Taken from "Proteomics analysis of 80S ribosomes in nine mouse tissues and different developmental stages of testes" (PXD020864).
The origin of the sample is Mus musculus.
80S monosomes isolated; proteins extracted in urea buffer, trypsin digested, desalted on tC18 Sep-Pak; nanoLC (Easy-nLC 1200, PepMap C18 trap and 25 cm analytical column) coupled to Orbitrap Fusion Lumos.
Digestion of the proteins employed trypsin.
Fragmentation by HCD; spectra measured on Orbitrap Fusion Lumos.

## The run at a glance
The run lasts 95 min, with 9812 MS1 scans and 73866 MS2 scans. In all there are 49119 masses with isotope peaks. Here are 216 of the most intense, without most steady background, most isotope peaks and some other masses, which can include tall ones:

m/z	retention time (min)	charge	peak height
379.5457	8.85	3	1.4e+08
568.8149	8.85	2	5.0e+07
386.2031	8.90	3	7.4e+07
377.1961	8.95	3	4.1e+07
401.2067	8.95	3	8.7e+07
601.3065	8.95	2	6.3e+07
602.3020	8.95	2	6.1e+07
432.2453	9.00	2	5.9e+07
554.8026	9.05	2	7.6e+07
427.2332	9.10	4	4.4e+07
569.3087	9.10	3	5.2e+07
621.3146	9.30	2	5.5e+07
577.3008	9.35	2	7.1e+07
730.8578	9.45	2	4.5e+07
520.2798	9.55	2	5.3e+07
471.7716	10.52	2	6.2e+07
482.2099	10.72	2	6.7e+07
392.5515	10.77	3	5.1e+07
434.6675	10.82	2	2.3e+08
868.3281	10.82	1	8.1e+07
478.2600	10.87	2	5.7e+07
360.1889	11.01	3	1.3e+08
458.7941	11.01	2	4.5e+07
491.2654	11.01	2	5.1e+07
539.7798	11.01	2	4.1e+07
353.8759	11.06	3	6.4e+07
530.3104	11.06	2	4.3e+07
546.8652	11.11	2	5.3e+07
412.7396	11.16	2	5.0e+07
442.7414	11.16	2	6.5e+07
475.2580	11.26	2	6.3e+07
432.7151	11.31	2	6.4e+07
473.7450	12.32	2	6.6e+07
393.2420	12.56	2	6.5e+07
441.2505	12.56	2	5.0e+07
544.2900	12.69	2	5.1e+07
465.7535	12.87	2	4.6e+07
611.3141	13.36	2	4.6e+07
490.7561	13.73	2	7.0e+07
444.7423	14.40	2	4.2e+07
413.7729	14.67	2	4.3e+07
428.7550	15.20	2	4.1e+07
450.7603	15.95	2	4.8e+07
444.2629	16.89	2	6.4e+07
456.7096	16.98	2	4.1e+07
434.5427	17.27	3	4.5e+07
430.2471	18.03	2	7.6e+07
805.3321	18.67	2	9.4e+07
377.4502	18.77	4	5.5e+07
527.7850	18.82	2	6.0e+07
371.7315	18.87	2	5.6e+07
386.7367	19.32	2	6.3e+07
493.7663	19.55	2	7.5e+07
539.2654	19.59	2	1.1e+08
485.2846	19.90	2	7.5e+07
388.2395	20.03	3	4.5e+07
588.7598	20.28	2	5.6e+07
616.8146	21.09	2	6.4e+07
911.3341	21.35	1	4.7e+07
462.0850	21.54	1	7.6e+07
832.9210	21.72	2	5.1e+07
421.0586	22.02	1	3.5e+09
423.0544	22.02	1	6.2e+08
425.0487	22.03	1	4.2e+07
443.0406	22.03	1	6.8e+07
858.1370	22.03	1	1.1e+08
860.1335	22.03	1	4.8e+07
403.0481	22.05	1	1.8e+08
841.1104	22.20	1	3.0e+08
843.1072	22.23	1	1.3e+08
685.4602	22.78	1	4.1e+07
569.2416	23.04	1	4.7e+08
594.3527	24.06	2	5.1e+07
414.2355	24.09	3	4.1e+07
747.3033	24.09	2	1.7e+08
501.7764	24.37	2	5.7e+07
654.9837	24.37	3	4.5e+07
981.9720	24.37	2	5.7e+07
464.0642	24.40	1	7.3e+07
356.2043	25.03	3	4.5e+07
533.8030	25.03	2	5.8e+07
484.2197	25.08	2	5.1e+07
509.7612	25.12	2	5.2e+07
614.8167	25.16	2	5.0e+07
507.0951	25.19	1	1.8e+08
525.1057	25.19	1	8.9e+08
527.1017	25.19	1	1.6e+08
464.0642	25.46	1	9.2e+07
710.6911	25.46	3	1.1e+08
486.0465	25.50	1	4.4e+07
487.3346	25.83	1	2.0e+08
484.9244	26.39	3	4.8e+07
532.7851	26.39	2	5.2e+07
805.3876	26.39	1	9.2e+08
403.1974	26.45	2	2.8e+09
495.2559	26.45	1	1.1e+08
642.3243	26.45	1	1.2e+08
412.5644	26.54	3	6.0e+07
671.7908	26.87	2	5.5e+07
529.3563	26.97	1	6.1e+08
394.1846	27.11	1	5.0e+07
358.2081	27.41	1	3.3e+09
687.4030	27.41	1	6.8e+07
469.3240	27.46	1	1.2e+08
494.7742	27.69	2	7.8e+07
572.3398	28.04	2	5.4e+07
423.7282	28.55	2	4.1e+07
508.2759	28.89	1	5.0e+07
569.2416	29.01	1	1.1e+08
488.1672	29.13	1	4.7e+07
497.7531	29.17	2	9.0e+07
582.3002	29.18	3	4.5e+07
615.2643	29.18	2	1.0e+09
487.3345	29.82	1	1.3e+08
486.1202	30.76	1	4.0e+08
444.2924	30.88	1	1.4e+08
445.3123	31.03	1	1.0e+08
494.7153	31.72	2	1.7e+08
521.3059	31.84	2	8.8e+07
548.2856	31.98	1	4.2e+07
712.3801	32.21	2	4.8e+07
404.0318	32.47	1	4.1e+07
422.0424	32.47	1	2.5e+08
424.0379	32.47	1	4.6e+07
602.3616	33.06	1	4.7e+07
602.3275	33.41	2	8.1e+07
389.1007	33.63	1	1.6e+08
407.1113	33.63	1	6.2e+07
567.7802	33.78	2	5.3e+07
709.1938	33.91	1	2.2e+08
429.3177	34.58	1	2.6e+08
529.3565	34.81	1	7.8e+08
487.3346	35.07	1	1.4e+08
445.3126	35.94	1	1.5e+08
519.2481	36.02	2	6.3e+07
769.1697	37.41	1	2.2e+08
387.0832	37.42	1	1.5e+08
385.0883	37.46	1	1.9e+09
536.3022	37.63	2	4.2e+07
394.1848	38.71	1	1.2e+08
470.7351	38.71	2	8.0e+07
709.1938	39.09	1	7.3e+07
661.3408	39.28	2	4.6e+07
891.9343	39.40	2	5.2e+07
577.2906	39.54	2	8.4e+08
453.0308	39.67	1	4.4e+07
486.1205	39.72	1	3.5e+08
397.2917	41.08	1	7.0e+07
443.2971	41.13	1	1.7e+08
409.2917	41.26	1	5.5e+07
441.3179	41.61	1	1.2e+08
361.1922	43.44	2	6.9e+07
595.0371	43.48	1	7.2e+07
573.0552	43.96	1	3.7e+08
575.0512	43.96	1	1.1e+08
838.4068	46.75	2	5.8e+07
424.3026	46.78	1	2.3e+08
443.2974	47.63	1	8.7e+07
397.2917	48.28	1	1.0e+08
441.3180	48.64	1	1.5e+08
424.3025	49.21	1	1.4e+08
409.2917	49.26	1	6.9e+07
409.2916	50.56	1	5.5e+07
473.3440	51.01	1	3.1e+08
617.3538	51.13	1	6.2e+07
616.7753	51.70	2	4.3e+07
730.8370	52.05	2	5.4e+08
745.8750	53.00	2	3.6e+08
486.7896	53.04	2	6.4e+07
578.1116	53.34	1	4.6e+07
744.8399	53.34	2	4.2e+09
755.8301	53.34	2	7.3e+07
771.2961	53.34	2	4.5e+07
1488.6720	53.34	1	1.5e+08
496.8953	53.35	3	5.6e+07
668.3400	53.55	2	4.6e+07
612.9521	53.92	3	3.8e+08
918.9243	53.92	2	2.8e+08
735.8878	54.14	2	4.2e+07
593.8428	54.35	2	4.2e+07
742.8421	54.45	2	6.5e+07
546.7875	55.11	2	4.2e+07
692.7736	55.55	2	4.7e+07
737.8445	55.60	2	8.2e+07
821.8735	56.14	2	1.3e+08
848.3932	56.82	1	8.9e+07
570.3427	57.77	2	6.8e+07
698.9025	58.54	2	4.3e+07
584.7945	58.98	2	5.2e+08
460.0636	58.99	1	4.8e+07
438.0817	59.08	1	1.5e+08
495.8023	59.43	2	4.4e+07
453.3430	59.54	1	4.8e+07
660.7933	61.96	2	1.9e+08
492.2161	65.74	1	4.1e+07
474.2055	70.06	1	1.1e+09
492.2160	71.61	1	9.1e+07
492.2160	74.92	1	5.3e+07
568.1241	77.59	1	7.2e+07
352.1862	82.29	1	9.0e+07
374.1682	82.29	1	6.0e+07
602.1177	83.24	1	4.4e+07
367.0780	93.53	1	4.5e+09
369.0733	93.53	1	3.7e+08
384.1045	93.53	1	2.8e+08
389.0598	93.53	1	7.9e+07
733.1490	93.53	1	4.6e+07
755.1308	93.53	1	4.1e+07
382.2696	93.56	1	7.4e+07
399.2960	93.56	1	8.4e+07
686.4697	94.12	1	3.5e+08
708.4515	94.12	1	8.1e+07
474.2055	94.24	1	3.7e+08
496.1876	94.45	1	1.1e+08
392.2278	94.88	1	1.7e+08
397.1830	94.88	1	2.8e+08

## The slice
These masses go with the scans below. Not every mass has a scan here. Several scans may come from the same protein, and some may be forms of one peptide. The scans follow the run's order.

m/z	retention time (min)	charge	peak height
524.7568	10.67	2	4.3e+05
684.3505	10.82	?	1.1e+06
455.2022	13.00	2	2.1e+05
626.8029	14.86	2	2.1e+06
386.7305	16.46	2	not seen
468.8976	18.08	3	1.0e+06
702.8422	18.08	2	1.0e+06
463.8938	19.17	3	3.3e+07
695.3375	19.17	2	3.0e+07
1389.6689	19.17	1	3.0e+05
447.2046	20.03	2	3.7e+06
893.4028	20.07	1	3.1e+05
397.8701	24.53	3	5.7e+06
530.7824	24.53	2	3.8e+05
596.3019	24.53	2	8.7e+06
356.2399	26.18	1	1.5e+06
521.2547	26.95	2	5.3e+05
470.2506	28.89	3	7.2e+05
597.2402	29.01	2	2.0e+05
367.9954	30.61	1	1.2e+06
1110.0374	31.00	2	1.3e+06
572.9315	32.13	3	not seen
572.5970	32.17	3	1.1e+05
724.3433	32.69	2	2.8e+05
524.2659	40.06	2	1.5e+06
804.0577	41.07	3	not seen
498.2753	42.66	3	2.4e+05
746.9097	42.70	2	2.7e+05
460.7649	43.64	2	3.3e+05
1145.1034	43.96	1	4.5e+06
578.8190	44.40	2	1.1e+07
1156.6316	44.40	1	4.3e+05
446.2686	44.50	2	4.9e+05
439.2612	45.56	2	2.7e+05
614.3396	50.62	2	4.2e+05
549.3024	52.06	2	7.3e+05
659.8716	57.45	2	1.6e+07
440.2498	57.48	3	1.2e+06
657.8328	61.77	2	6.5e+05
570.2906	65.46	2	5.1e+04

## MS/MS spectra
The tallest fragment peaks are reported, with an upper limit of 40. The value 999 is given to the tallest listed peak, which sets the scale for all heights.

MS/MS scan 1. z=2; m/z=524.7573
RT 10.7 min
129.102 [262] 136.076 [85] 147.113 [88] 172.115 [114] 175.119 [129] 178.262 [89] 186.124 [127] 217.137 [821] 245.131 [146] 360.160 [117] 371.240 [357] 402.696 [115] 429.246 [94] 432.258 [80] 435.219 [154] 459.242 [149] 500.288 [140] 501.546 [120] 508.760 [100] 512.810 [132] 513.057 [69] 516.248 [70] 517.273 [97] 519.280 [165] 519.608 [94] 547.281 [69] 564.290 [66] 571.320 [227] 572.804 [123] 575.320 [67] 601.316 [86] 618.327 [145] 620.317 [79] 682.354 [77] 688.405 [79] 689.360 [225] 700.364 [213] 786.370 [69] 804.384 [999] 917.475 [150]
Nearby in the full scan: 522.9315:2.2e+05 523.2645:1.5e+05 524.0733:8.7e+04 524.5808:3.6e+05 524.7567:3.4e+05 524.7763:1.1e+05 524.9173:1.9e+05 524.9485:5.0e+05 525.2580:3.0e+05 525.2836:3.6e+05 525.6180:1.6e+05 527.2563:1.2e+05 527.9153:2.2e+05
Rank 1: MIDAADREK
Confidence: 99%
Fragment matches: 129.102: y1-H2O, 147.113: y1, 217.137: a2, 245.131: b2, 360.160: b3, 402.696: y7++, 432.258: y3, 459.242: y8++, 516.248: prec-NH3++, 547.281: y4, 618.327: y5, 689.360: y6, 786.370: y7-H2O, 804.384: y7, 917.475: y8

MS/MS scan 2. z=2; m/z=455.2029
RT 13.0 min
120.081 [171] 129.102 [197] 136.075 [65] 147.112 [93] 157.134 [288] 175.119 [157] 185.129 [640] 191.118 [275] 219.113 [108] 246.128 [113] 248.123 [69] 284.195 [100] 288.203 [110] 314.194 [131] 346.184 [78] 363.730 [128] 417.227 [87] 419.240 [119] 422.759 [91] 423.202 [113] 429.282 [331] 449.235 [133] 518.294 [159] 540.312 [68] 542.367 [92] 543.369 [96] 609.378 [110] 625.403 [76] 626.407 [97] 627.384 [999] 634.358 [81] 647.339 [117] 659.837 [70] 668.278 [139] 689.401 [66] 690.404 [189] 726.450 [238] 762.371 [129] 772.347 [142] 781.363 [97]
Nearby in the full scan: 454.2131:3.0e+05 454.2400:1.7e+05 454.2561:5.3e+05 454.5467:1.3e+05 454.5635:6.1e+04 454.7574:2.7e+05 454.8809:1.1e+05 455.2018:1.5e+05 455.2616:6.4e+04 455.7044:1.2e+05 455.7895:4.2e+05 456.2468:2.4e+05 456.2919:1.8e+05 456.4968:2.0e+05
Rank 1: M[+15.9949]DETEIR
Confidence: 90%
Fragment matches: 175.119: y1, 288.203: y2, 423.202: prec-CH4SO++, 518.294: y4, 647.339: y5, 762.371: y6
Probably mixed in: ALVPTPGKK (2+), giving 147.112: y1, 185.129: b2, 284.195: b3, 429.282: y4, 627.384: y6, 726.450: y7

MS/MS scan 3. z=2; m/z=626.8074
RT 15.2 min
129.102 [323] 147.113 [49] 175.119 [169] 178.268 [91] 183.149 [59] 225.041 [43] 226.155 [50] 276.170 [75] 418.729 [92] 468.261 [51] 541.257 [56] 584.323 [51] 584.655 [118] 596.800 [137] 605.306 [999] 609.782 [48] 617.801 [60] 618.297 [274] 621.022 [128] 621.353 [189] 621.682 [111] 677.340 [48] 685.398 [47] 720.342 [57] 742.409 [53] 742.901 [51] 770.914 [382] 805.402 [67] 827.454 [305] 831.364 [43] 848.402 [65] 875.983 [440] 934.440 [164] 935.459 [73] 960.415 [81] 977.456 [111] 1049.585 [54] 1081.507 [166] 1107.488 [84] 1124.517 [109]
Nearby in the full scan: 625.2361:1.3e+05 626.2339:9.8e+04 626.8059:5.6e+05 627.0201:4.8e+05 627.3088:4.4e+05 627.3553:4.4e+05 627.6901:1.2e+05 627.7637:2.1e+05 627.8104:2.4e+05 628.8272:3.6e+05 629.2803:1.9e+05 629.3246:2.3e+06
Rank 1: KFEQMK[+43.0058]QDR
Confidence: 80%
Lower-ranked matches: none of these (20%)
Fragment matches: 175.119: y1, 276.170: b2, 617.801: prec-H2O++, 618.297: prec-NH3++, 720.342: y5, 848.402: y6, 960.415: y7-NH3, 977.456: y7, 1107.488: y8-NH3, 1124.517: y8

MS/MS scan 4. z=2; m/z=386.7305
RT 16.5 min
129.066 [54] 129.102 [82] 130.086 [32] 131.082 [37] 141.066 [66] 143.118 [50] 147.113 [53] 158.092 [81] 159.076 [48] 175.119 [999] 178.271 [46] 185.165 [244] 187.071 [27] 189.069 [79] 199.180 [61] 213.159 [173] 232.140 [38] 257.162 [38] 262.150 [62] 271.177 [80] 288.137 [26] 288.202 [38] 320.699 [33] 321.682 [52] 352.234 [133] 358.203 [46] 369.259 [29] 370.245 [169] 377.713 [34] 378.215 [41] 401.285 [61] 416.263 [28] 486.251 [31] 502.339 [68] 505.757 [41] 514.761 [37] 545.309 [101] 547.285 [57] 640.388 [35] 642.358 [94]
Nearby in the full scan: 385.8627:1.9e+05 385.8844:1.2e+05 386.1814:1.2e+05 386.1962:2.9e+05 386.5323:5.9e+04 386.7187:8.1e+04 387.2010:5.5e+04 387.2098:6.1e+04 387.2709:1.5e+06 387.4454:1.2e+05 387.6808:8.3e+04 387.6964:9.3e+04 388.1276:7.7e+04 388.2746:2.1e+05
Rank 1: unassigned

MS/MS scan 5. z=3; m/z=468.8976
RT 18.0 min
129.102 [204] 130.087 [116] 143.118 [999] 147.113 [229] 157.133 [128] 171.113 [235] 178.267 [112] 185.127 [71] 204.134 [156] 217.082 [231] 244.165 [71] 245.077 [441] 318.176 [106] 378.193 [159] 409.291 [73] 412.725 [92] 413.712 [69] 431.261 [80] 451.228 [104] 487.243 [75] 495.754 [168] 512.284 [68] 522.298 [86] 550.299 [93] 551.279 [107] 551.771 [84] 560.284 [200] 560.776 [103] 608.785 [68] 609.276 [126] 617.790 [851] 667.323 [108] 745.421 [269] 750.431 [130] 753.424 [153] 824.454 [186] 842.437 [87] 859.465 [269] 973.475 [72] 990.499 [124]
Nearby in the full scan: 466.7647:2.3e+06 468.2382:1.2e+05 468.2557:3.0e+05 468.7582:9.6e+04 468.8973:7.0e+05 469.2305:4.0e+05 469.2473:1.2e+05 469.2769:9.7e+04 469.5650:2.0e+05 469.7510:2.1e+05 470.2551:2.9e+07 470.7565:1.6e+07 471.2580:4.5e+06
Rank 1: AVDEMNGKELNGK
Confidence: 99%
Fragment matches: 129.102: y1-H2O, 130.087: y1-NH3, 143.118: a2, 147.113: y1, 171.113: b2, 204.134: y2, 217.082: internal DE-CO, 245.077: internal DE, 318.176: y3, 431.261: y4, 487.243: y9-NH3++, 495.754: y9++, 608.785: y11-H2O++, 609.276: y11-NH3++, 617.790: y11++, 667.323: y12++, 745.421: y7, 842.437: y8-NH3, 859.465: y8, 973.475: y9-NH3, 990.499: y9

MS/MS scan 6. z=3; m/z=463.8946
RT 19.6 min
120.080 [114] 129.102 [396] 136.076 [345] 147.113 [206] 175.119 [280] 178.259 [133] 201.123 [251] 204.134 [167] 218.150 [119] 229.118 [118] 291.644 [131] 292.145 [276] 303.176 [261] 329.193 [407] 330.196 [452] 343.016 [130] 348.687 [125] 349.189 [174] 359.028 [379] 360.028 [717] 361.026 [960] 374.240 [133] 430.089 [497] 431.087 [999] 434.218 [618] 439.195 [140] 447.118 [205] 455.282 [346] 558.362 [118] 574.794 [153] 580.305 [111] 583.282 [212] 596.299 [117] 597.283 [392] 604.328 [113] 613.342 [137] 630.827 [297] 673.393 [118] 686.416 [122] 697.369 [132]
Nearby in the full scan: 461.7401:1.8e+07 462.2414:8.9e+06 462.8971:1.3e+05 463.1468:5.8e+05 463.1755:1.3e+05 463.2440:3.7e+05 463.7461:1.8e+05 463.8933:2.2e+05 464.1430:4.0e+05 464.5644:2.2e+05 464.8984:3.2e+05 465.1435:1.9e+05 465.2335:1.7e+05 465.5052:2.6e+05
Rank 1: QAHLTNQYMQR
Confidence: 90%
Fragment matches: 136.076: imm Y, 175.119: y1, 303.176: y2, 434.218: y3, 597.283: y4

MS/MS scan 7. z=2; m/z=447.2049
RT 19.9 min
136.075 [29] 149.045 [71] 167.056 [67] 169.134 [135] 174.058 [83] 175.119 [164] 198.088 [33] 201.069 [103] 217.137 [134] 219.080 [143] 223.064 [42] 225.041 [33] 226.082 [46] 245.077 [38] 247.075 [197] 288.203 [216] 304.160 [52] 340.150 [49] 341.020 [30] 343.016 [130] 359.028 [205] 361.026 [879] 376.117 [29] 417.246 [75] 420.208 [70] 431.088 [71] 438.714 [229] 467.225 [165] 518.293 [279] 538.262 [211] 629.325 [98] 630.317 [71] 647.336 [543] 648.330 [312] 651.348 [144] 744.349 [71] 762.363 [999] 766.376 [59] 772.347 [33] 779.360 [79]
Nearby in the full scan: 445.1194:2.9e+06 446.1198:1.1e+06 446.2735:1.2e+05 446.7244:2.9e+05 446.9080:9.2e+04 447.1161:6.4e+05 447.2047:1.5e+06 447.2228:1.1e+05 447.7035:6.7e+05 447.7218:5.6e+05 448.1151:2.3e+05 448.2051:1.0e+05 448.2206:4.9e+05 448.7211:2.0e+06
Compared with scan 2, the neutral mass is about 16.00 Da lighter. The peaks in common include scan 2's y1, y2, y4, y5 and y6.
Rank 1: MDETEIR
Confidence: 99%
Fragment matches: 175.119: y1, 219.080: a2, 245.077: internal DE, 247.075: b2, 288.203: y2, 376.117: b3, 417.246: y3, 518.293: y4, 629.325: y5-H2O, 647.336: y5, 744.349: y6-H2O, 762.363: y6
Probably mixed in: QDLAYER (2+), giving 304.160: y2, 467.225: y3, 538.262: y4, 651.348: y5, 766.376: y6

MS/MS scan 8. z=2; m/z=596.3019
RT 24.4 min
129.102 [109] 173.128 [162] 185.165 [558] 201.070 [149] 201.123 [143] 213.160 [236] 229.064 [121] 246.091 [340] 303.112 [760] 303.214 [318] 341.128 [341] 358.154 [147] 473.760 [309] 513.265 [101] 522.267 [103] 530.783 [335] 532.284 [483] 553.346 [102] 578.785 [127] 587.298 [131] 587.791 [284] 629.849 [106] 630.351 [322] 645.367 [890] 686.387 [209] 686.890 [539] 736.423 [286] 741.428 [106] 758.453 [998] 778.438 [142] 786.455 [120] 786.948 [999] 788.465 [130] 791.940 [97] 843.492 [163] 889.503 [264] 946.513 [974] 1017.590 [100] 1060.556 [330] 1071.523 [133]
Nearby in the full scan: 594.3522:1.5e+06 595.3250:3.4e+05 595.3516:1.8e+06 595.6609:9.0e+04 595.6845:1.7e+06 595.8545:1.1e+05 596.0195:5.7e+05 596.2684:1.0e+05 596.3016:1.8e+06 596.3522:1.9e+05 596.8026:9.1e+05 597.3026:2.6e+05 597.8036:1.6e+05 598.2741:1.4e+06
Rank 1: MNGMLLNDRK
Confidence: 99%
Fragment matches: 129.102: y1-H2O, 229.064: b2-NH3, 246.091: b2, 303.112: b3, 303.214: y2, 473.760: y8++, 522.267: y9-NH3++, 530.783: y9++, 532.284: y4, 587.298: prec-H2O++, 587.791: prec-NH3++, 645.367: y5, 741.428: y6-NH3, 758.453: y6, 946.513: y8, 1060.556: y9

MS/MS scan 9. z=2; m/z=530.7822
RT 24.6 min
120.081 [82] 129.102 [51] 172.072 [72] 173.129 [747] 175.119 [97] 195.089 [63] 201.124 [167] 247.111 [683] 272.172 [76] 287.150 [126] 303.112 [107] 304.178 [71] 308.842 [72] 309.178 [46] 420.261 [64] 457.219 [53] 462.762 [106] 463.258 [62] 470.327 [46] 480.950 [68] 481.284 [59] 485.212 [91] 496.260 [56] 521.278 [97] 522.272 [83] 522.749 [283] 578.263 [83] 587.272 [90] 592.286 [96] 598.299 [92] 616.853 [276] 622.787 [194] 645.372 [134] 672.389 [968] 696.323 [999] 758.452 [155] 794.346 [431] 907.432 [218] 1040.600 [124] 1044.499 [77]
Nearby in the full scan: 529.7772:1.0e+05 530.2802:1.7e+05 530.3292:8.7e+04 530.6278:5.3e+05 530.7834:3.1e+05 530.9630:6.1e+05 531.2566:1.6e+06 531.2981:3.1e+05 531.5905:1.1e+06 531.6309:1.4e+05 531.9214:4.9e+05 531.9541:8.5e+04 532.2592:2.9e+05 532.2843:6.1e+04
Compared with scan 8, the neutral mass is about 131.04 Da lighter. The two peak together, so the shorter may have broken off the longer in the ion source. The peaks in common include that scan's y5 and y6. Moved by the same mass: scan 8's b3 to 172.072 (b2 here).
Rank 1: NGMLLNDRK
Confidence: 60%
Lower-ranked matches: none of these (40%)
Fragment matches: 129.102: y1-H2O, 172.072: b2, 303.112: b3, 522.272: prec-NH3++, 645.372: y5, 758.452: y6

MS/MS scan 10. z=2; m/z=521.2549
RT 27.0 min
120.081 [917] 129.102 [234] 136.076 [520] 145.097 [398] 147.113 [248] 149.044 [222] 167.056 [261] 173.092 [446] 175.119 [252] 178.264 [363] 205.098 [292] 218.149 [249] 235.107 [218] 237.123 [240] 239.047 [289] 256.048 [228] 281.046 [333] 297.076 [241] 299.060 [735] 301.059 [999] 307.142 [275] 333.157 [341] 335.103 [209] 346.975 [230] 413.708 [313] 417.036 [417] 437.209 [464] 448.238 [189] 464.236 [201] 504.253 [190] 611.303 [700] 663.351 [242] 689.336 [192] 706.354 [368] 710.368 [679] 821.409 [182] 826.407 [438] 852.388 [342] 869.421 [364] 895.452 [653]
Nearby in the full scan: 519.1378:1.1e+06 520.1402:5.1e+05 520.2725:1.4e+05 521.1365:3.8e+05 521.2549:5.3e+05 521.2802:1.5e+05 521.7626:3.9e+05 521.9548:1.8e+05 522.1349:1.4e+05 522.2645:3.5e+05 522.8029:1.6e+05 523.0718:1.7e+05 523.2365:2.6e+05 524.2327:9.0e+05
Rank 1: ATYDK[+43.0058]LC[+57.0215]K
Confidence: 90%
Fragment matches: 129.102: y1-H2O, 136.076: imm Y, 145.097: a2, 147.113: y1, 173.092: b2, 307.142: y2, 706.354: y5, 852.388: y6-NH3, 869.421: y6

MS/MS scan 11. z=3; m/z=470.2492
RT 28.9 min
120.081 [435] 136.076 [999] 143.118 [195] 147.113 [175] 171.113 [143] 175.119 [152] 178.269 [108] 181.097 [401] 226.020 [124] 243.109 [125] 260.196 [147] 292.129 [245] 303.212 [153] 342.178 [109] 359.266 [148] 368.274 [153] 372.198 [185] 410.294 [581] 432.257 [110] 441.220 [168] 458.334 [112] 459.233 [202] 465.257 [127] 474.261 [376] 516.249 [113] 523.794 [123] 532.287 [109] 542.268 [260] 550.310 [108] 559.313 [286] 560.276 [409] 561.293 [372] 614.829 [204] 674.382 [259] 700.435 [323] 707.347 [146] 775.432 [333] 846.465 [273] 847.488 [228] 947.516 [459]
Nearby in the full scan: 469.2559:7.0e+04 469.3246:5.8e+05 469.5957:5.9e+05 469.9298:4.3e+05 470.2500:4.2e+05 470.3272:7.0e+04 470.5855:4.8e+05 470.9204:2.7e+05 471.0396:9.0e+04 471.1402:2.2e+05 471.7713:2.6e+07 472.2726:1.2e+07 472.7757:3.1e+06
Rank 1: YQAVTATLEEKR
Confidence: 90%
Fragment matches: 136.076: imm Y, 143.118: internal AV-CO, 171.113: internal AV, 175.119: y1, 292.129: b2, 303.212: y2, 432.257: y3, 465.257: y8-H2O++, 474.261: y8++, 523.794: y9++, 550.310: y10-H2O++, 559.313: y10++, 561.293: y4, 614.829: y11-NH3++, 674.382: y5, 775.432: y6, 846.465: y7, 947.516: y8

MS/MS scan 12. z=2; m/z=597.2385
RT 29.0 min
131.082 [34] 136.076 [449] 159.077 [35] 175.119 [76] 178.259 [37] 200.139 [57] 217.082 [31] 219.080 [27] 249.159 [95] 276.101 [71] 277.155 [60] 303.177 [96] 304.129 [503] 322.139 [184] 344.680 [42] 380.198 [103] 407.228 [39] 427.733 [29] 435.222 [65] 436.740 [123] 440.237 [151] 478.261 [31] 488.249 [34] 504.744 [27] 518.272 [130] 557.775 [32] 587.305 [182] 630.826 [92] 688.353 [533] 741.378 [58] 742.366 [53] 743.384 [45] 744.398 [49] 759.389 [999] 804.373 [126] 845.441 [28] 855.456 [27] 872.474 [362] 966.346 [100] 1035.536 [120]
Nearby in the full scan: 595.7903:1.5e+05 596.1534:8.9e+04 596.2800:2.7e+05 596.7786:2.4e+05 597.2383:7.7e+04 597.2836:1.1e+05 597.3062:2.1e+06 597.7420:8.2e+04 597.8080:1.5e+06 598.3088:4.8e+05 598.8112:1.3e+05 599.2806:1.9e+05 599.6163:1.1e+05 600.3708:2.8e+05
Rank 1: NLGEDMDDER
Confidence: 60%
Lower-ranked matches: none of these (40%)
Fragment matches: 175.119: y1, 200.139: a2, 966.346: y8
Probably mixed in: GTYLATFHQR (2+), giving 159.077: b2, 303.177: y2, 322.139: b3, 435.222: b4, 440.237: y3, 587.305: y4, 688.353: y5, 759.389: y6, 872.474: y7, 1035.536: y8

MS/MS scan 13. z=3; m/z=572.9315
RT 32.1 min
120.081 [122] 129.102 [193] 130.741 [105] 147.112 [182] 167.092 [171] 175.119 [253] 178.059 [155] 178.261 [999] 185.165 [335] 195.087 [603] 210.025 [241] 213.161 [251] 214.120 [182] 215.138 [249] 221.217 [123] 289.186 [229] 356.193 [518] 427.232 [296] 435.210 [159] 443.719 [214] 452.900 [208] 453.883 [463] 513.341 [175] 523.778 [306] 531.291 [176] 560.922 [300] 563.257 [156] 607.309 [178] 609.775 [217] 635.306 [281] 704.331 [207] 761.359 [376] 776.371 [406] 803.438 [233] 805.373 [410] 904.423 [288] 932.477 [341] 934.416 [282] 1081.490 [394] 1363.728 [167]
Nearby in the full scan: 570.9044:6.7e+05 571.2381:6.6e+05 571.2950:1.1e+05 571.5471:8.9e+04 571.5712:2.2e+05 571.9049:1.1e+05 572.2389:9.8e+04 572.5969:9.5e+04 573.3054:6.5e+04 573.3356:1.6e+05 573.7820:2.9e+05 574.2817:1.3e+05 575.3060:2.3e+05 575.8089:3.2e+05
Rank 1: GHGFVHFETEEAAER picked at isotope +1
Confidence: 99%
Fragment matches: 120.081: imm F, 167.092: a2, 175.119: y1, 195.087: b2, 607.309: a6, 609.775: y10++, 635.306: b6, 704.331: y6, 761.359: y13++, 805.373: y7, 934.416: y8, 1081.490: y9

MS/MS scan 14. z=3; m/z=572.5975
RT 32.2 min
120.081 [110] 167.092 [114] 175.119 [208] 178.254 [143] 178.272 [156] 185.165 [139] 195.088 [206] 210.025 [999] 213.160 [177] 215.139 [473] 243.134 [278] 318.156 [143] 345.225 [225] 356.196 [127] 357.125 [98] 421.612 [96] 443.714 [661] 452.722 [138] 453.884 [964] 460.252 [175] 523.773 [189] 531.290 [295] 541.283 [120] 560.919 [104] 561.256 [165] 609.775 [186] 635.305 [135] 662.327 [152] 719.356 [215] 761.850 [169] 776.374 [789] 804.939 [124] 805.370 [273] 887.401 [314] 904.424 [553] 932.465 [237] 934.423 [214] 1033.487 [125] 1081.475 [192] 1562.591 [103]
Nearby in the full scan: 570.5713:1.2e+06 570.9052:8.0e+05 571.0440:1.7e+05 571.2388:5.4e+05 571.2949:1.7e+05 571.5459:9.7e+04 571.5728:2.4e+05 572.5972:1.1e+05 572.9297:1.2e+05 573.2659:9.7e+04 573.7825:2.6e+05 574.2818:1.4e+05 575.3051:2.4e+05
Rank 1: GHGFVHFETEEAAER
Confidence: 90%
Fragment matches: 120.081: imm F, 167.092: a2, 175.119: y1, 195.088: b2, 318.156: b6++, 609.775: y10++, 635.305: b6, 805.370: y7, 1081.475: y9

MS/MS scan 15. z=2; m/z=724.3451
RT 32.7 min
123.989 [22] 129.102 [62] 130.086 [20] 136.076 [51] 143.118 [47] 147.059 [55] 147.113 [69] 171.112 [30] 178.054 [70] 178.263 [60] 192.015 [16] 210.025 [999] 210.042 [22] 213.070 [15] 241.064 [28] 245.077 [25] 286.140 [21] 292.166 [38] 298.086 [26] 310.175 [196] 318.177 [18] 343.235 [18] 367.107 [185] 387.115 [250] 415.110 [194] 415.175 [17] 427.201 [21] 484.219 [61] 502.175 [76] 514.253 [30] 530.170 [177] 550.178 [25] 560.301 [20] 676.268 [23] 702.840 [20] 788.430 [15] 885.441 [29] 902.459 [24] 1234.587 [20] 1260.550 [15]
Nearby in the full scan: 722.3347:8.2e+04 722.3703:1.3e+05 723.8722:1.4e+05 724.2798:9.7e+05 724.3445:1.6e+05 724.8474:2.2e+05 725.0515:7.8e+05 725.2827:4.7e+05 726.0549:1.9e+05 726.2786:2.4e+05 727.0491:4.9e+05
Rank 1: AVDEMNGK[+43.0058]ELNGK
Confidence: 40%
Lower-ranked matches: none of these (60%)
Fragment matches: 129.102: y1-H2O, 130.086: y1-NH3, 143.118: a2, 147.113: y1, 171.112: b2, 286.140: b3, 318.177: y3, 415.175: b4, 560.301: y5, 788.430: y7, 885.441: y8-NH3, 902.459: y8, 1260.550: y11-NH3

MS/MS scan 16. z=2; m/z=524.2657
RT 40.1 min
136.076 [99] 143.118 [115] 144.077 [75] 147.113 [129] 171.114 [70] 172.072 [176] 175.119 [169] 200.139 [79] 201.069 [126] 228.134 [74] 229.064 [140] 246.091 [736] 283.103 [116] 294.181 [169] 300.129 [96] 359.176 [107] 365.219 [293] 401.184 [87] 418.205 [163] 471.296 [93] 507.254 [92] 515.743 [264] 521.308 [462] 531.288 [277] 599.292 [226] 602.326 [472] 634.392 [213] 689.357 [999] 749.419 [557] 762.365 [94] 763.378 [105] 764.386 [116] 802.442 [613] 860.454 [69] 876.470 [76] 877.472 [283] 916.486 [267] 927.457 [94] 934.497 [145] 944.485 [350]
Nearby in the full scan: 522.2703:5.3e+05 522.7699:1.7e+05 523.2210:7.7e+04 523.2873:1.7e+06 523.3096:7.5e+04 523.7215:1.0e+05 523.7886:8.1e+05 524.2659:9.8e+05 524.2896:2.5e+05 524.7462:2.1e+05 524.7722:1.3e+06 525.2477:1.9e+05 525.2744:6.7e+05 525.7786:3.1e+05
Rank 1: MNLSAIQDR
Confidence: 99%
Fragment matches: 175.119: y1, 200.139: internal NL-CO, 228.134: internal NL, 229.064: b2-NH3, 246.091: b2, 359.176: b3, 418.205: y3, 531.288: y4, 602.326: y5, 689.357: y6, 802.442: y7, 916.486: y8
Probably mixed in: NGQDLGVAFK (2+), giving 147.113: y1, 172.072: b2, 294.181: y2, 300.129: b3, 365.219: y3, 521.308: y5, 634.392: y6, 749.419: y7, 934.497: y9

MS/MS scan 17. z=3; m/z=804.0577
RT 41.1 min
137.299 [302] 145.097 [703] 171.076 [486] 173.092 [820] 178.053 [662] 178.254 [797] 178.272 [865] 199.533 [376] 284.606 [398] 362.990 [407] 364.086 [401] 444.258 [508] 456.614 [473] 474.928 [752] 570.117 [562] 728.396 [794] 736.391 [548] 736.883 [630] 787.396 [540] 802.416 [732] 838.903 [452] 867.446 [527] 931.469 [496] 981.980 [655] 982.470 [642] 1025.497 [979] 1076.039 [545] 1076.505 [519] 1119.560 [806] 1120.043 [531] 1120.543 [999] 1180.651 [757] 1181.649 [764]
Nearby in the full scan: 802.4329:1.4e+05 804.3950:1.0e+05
Rank 1: TASTSTQMMGPHPAAAAAAAAAPATR
Confidence: 90%
Fragment matches: 145.097: a2, 173.092: b2, 444.258: y4, 728.396: y8, 736.391: y17++, 867.446: y19++, 931.469: y20++, 981.980: y21++, 1025.497: y22++, 1076.039: y23++, 1119.560: y24++, 1180.651: y14, 1181.649: y14 iso1

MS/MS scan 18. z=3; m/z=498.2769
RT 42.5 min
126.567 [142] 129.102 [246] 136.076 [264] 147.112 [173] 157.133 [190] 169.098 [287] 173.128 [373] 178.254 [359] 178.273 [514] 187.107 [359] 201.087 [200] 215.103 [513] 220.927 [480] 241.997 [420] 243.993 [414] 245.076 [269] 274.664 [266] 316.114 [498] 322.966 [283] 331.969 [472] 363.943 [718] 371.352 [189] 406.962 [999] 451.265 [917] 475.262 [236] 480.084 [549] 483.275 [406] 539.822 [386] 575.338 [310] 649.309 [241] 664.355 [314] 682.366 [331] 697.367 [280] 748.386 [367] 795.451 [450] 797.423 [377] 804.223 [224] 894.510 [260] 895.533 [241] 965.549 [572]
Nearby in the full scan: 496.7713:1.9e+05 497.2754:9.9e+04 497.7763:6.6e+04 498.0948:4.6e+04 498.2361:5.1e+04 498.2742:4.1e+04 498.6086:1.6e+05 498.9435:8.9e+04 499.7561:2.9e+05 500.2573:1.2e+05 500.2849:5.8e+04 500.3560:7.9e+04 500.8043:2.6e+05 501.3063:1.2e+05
Rank 1: VDEAIAVLQAHQAK
Confidence: 99%
Fragment matches: 129.102: y1-H2O, 147.112: y1, 187.107: a2, 215.103: b2, 316.114: internal DEA, 483.275: y4, 539.822: y10++, 575.338: y11++, 682.366: y6, 697.367: y13++, 795.451: y7, 894.510: y8, 965.549: y9

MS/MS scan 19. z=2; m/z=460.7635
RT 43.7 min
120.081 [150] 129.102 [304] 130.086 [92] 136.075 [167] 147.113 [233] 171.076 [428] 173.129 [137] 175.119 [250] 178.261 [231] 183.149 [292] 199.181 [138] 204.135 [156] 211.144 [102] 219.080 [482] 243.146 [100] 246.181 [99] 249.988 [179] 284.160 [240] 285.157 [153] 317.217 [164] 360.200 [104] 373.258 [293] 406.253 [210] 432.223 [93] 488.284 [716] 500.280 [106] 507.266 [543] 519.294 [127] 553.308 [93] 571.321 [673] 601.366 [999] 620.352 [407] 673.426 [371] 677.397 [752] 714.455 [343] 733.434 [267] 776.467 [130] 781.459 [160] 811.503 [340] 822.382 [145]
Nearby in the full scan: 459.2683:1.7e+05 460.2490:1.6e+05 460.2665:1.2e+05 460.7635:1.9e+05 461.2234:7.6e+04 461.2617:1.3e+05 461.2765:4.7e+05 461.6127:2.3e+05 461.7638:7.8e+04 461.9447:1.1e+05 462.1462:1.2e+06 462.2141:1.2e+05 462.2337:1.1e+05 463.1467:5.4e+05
Rank 1: SGVGNIFVK
Confidence: 80%
Lower-ranked matches: none of these (20%)
Fragment matches: 120.081: imm F, 129.102: y1-H2O, 130.086: y1-NH3, 147.113: y1, 246.181: y2, 677.397: y6, 776.467: y7

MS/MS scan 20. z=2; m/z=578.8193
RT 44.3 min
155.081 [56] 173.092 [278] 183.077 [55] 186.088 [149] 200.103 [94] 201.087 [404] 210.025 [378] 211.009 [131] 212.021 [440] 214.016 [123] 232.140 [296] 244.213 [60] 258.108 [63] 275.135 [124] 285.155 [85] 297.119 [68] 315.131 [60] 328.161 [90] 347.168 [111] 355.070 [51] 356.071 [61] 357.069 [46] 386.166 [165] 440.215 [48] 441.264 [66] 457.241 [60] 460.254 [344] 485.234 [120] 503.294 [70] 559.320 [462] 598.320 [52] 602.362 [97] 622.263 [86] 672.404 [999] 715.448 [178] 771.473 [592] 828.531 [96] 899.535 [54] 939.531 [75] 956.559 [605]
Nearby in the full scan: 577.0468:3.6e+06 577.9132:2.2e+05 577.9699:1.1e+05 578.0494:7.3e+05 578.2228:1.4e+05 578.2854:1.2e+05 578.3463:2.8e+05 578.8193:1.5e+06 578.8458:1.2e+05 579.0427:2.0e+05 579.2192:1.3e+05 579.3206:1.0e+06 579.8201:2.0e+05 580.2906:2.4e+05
Rank 1: AEGQVLVLDGR
Confidence: 99%
Fragment matches: 173.092: a2, 183.077: b2-H2O, 186.088: internal GQ, 201.087: b2, 232.140: y2, 258.108: b3, 285.155: internal GQV, 297.119: internal EGQ-H2O, 315.131: internal EGQ, 347.168: y3, 386.166: b4, 441.264: y8-H2O++, 457.241: a5, 460.254: y4, 485.234: b5, 559.320: y5, 598.320: b6, 672.404: y6, 771.473: y7, 899.535: y8, 939.531: y9-NH3, 956.559: y9

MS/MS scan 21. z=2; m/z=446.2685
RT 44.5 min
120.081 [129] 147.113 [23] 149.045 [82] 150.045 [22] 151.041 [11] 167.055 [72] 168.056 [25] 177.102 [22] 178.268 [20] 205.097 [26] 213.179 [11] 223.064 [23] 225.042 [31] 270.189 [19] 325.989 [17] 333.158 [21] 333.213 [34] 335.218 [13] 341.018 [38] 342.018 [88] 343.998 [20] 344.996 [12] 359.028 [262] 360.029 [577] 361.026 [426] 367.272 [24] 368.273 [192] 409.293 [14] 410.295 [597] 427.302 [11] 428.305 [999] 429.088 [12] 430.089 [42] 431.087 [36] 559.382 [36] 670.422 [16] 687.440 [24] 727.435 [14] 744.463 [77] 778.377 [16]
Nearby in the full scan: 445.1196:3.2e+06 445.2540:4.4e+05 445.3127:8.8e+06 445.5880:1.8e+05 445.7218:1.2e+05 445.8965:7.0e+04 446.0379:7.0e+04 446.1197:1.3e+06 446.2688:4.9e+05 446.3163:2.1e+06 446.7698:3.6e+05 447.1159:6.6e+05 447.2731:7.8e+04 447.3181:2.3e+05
Rank 1: FGQILSVK
Confidence: 90%
Fragment matches: 120.081: imm F, 147.113: y1, 177.102: a2, 205.097: b2, 333.158: b3, 333.213: y3, 335.218: y6-H2O++, 559.382: y5, 687.440: y6, 727.435: y7-NH3, 744.463: y7

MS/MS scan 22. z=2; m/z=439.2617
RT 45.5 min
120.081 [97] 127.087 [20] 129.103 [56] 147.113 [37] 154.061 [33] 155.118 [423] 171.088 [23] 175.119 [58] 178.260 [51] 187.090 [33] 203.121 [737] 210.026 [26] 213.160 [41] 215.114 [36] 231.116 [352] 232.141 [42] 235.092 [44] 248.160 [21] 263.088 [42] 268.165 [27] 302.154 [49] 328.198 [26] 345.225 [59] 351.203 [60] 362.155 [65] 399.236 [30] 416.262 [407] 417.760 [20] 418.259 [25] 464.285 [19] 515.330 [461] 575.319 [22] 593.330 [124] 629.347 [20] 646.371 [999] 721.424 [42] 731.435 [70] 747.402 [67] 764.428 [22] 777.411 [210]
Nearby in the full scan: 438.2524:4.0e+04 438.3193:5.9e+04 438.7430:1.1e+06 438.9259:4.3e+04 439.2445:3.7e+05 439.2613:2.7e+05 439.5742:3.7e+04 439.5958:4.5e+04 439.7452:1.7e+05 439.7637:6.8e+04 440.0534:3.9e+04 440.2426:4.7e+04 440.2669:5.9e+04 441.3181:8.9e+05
Rank 1: LK[+43.0058]ELFGK
Confidence: 30%
Lower-ranked matches: [+43.0058]-LKELFGK (10%); none of these (60%)
Fragment matches under the best match: 120.081: imm F, 129.103: y1-H2O, 147.113: y1, 268.165: b2-NH3, 351.203: y3, 464.285: y4, 575.319: y5-H2O, 593.330: y5, 747.402: y6-NH3, 764.428: y6

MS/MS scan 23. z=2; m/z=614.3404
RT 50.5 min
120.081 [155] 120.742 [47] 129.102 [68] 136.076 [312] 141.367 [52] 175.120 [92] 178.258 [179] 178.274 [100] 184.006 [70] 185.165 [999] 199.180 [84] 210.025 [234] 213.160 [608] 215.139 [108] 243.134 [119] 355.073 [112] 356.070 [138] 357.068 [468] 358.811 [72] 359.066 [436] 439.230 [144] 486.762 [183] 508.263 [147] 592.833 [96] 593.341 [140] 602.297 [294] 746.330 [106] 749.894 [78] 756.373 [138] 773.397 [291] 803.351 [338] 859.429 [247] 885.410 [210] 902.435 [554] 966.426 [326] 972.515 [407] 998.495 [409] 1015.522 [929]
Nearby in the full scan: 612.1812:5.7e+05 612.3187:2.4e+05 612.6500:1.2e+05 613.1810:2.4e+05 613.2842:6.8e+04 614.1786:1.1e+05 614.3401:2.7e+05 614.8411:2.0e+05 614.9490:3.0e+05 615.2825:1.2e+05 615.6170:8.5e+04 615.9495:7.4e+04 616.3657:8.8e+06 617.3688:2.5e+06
Rank 1: VIIEK[+43.0058]YYTR
Confidence: 90%
Fragment matches: 136.076: imm Y, 175.120: y1, 185.165: a2, 213.160: b2, 215.139: internal IE-CO, 243.134: internal IE, 439.230: y3, 508.263: y7++, 602.297: y4, 756.373: y5-NH3, 773.397: y5, 885.410: y6-NH3, 902.435: y6, 998.495: y7-NH3, 1015.522: y7

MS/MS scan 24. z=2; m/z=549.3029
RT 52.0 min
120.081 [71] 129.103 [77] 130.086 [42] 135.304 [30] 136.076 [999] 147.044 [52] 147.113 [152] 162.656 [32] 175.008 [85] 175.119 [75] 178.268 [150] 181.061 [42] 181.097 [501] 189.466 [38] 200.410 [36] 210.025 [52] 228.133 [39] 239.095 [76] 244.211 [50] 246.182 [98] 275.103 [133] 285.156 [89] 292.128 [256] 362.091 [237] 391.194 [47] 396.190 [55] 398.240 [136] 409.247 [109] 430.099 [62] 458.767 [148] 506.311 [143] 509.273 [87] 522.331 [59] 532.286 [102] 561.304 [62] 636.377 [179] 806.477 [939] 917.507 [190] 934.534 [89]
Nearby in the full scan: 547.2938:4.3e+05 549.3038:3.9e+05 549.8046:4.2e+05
Rank 1: YQGINLYVK
Confidence: 99%
Fragment matches: 129.103: y1-H2O, 130.086: y1-NH3, 136.076: imm Y, 147.113: y1, 228.133: internal IN, 246.182: y2, 275.103: b2-NH3, 285.156: internal GIN, 292.128: b2, 398.240: internal GINL, 409.247: y3, 522.331: y4, 636.377: y5, 806.477: y7, 917.507: y8-NH3, 934.534: y8

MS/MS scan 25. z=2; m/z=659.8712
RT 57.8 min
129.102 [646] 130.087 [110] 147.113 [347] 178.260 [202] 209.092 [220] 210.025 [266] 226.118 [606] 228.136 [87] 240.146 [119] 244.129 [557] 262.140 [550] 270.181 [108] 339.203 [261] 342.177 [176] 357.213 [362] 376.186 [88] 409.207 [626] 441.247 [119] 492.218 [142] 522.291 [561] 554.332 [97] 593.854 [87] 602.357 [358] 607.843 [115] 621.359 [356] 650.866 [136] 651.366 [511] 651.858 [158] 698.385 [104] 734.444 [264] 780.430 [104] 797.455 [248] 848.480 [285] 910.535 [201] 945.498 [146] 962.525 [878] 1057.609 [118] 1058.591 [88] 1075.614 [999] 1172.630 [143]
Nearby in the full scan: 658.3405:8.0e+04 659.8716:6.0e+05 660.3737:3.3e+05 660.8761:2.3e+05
Rank 1: DKLNNLVLFDK
Confidence: 99%
Fragment matches: 129.102: y1-H2O, 130.087: y1-NH3, 147.113: y1, 226.118: b2-H2O, 228.136: internal LN, 244.129: b2, 262.140: y2, 339.203: b3-H2O, 342.177: internal LNN, 357.213: b3, 376.186: internal LFD, 409.207: y3, 441.247: internal NNLV, 522.291: y4, 602.357: y10++, 621.359: y5, 650.866: prec-H2O++, 698.385: b6, 734.444: y6, 780.430: b7-NH3, 797.455: b7, 848.480: y7, 910.535: b8, 945.498: y8-NH3, 962.525: y8, 1057.609: b9, 1058.591: y9-NH3, 1075.614: y9, 1172.630: b10

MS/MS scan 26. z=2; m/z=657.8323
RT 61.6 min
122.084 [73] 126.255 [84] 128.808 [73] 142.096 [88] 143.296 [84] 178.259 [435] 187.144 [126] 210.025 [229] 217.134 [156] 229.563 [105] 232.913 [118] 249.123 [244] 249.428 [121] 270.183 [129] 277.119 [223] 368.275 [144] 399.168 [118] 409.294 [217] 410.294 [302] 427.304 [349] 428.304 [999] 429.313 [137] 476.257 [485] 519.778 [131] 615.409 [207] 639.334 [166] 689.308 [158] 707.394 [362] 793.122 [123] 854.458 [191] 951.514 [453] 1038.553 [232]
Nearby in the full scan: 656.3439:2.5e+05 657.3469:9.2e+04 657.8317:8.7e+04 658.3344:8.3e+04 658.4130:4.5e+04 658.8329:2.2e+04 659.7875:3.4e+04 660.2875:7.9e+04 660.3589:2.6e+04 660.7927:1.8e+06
Rank 1: EFSPFGTITSTK
Confidence: 90%
Fragment matches: 249.123: a2, 277.119: b2, 476.257: y9++, 519.778: y10++, 707.394: y7, 854.458: y8, 951.514: y9, 1038.553: y10

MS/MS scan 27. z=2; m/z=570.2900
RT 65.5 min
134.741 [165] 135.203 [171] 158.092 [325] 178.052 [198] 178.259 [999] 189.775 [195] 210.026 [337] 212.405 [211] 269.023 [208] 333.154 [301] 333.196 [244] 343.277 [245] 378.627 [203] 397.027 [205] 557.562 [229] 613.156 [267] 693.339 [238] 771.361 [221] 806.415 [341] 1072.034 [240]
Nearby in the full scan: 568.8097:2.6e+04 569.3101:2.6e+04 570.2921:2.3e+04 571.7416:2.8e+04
Rank 1: unknown

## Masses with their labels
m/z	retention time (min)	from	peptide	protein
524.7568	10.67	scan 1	MIDAADREK	Arl8b
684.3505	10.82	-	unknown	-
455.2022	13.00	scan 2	M[+15.9949]DETEIR	Dazl
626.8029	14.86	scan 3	KFEQMK[+43.0058]QDR (uncertain)	Pabpc1, if the peptide is right
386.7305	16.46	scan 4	unknown	-
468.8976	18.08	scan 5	AVDEMNGKELNGK	Pabpc1
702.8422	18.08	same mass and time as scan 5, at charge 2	AVDEMNGKELNGK	Pabpc1
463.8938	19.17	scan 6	QAHLTNQYMQR	Pabpc1
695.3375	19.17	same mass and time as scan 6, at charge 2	QAHLTNQYMQR	Pabpc1
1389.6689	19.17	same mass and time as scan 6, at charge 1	QAHLTNQYMQR	Pabpc1
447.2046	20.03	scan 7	MDETEIR	Dazl
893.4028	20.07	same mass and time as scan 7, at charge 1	MDETEIR	Dazl
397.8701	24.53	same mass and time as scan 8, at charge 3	MNGMLLNDRK	Pabpc1 (or a close relative)
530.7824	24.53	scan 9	NGMLLNDRK (uncertain)	Pabpc1 (or a close relative), if the peptide is right
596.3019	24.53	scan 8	MNGMLLNDRK	Pabpc1 (or a close relative)
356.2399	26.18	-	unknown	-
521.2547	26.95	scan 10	ATYDK[+43.0058]LC[+57.0215]K	Rps25
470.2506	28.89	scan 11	YQAVTATLEEKR	Rpl13a
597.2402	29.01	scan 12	NLGEDMDDER (uncertain)	a variant or close relative of Pabpc1, if the peptide is right
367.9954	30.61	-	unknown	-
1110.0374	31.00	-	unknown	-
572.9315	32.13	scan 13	GHGFVHFETEEAAER picked at isotope +1	a variant or close relative of Pabpc1
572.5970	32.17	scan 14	GHGFVHFETEEAAER	a variant or close relative of Pabpc1
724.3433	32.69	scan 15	AVDEMNGK[+43.0058]ELNGK (only a guess)	Pabpc1, if the peptide is right
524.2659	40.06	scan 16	MNLSAIQDR	Arl8b (or a close relative)
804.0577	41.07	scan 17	TASTSTQMMGPHPAAAAAAAAAPATR	a variant or close relative of Pabpc1
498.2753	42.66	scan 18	VDEAIAVLQAHQAK	a variant or close relative of Pabpc1
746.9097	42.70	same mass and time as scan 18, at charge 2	VDEAIAVLQAHQAK	a variant or close relative of Pabpc1
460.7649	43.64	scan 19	SGVGNIFVK (uncertain)	a variant or close relative of Pabpc1, if the peptide is right
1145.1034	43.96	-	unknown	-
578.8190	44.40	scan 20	AEGQVLVLDGR	Rpl13a
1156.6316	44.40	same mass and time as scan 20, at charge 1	AEGQVLVLDGR	Rpl13a
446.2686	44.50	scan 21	FGQILSVK	a variant or close relative of Pabpc1
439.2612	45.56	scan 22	LK[+43.0058]ELFGK (only a guess)	Pabpc1 (or a close relative), if the peptide is right
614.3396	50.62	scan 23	VIIEK[+43.0058]YYTR	Rps17
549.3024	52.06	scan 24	YQGINLYVK	a variant or close relative of Pabpc1
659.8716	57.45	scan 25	DKLNNLVLFDK	Rps25
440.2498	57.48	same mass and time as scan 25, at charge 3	DKLNNLVLFDK	Rps25
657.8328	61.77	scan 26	EFSPFGTITSTK	a variant or close relative of Pabpc1
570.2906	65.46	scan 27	unknown	-

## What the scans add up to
- Scans 1 and 16: 2 peptides of ADP-ribosylation factor-like protein 8B (Arl8b, Q9CQW2). These scans cover residues 95-103 and 147-155 of its 186 residues. 1 of the peptides could also come from a close relative.
- Scans 5, 6, 8, 13, 14, 17, 18, 21, 24 and 26: 9 peptides of Polyadenylate-binding protein 1 (Pabpc1, P29341) or of its close relatives. Scans 3, 9, 12, 15, 19 and 22 may belong here too.
- Scans 10 and 25: 2 peptides of Small ribosomal subunit protein eS25 (Rps25, P62852). These scans cover residues 42-60 of its 125 residues.
- Scans 11 and 20: 2 peptides of Large ribosomal subunit protein uL13 (Rpl13a, P19253). These scans cover residues 2-12 and 149-160 of its 203 residues.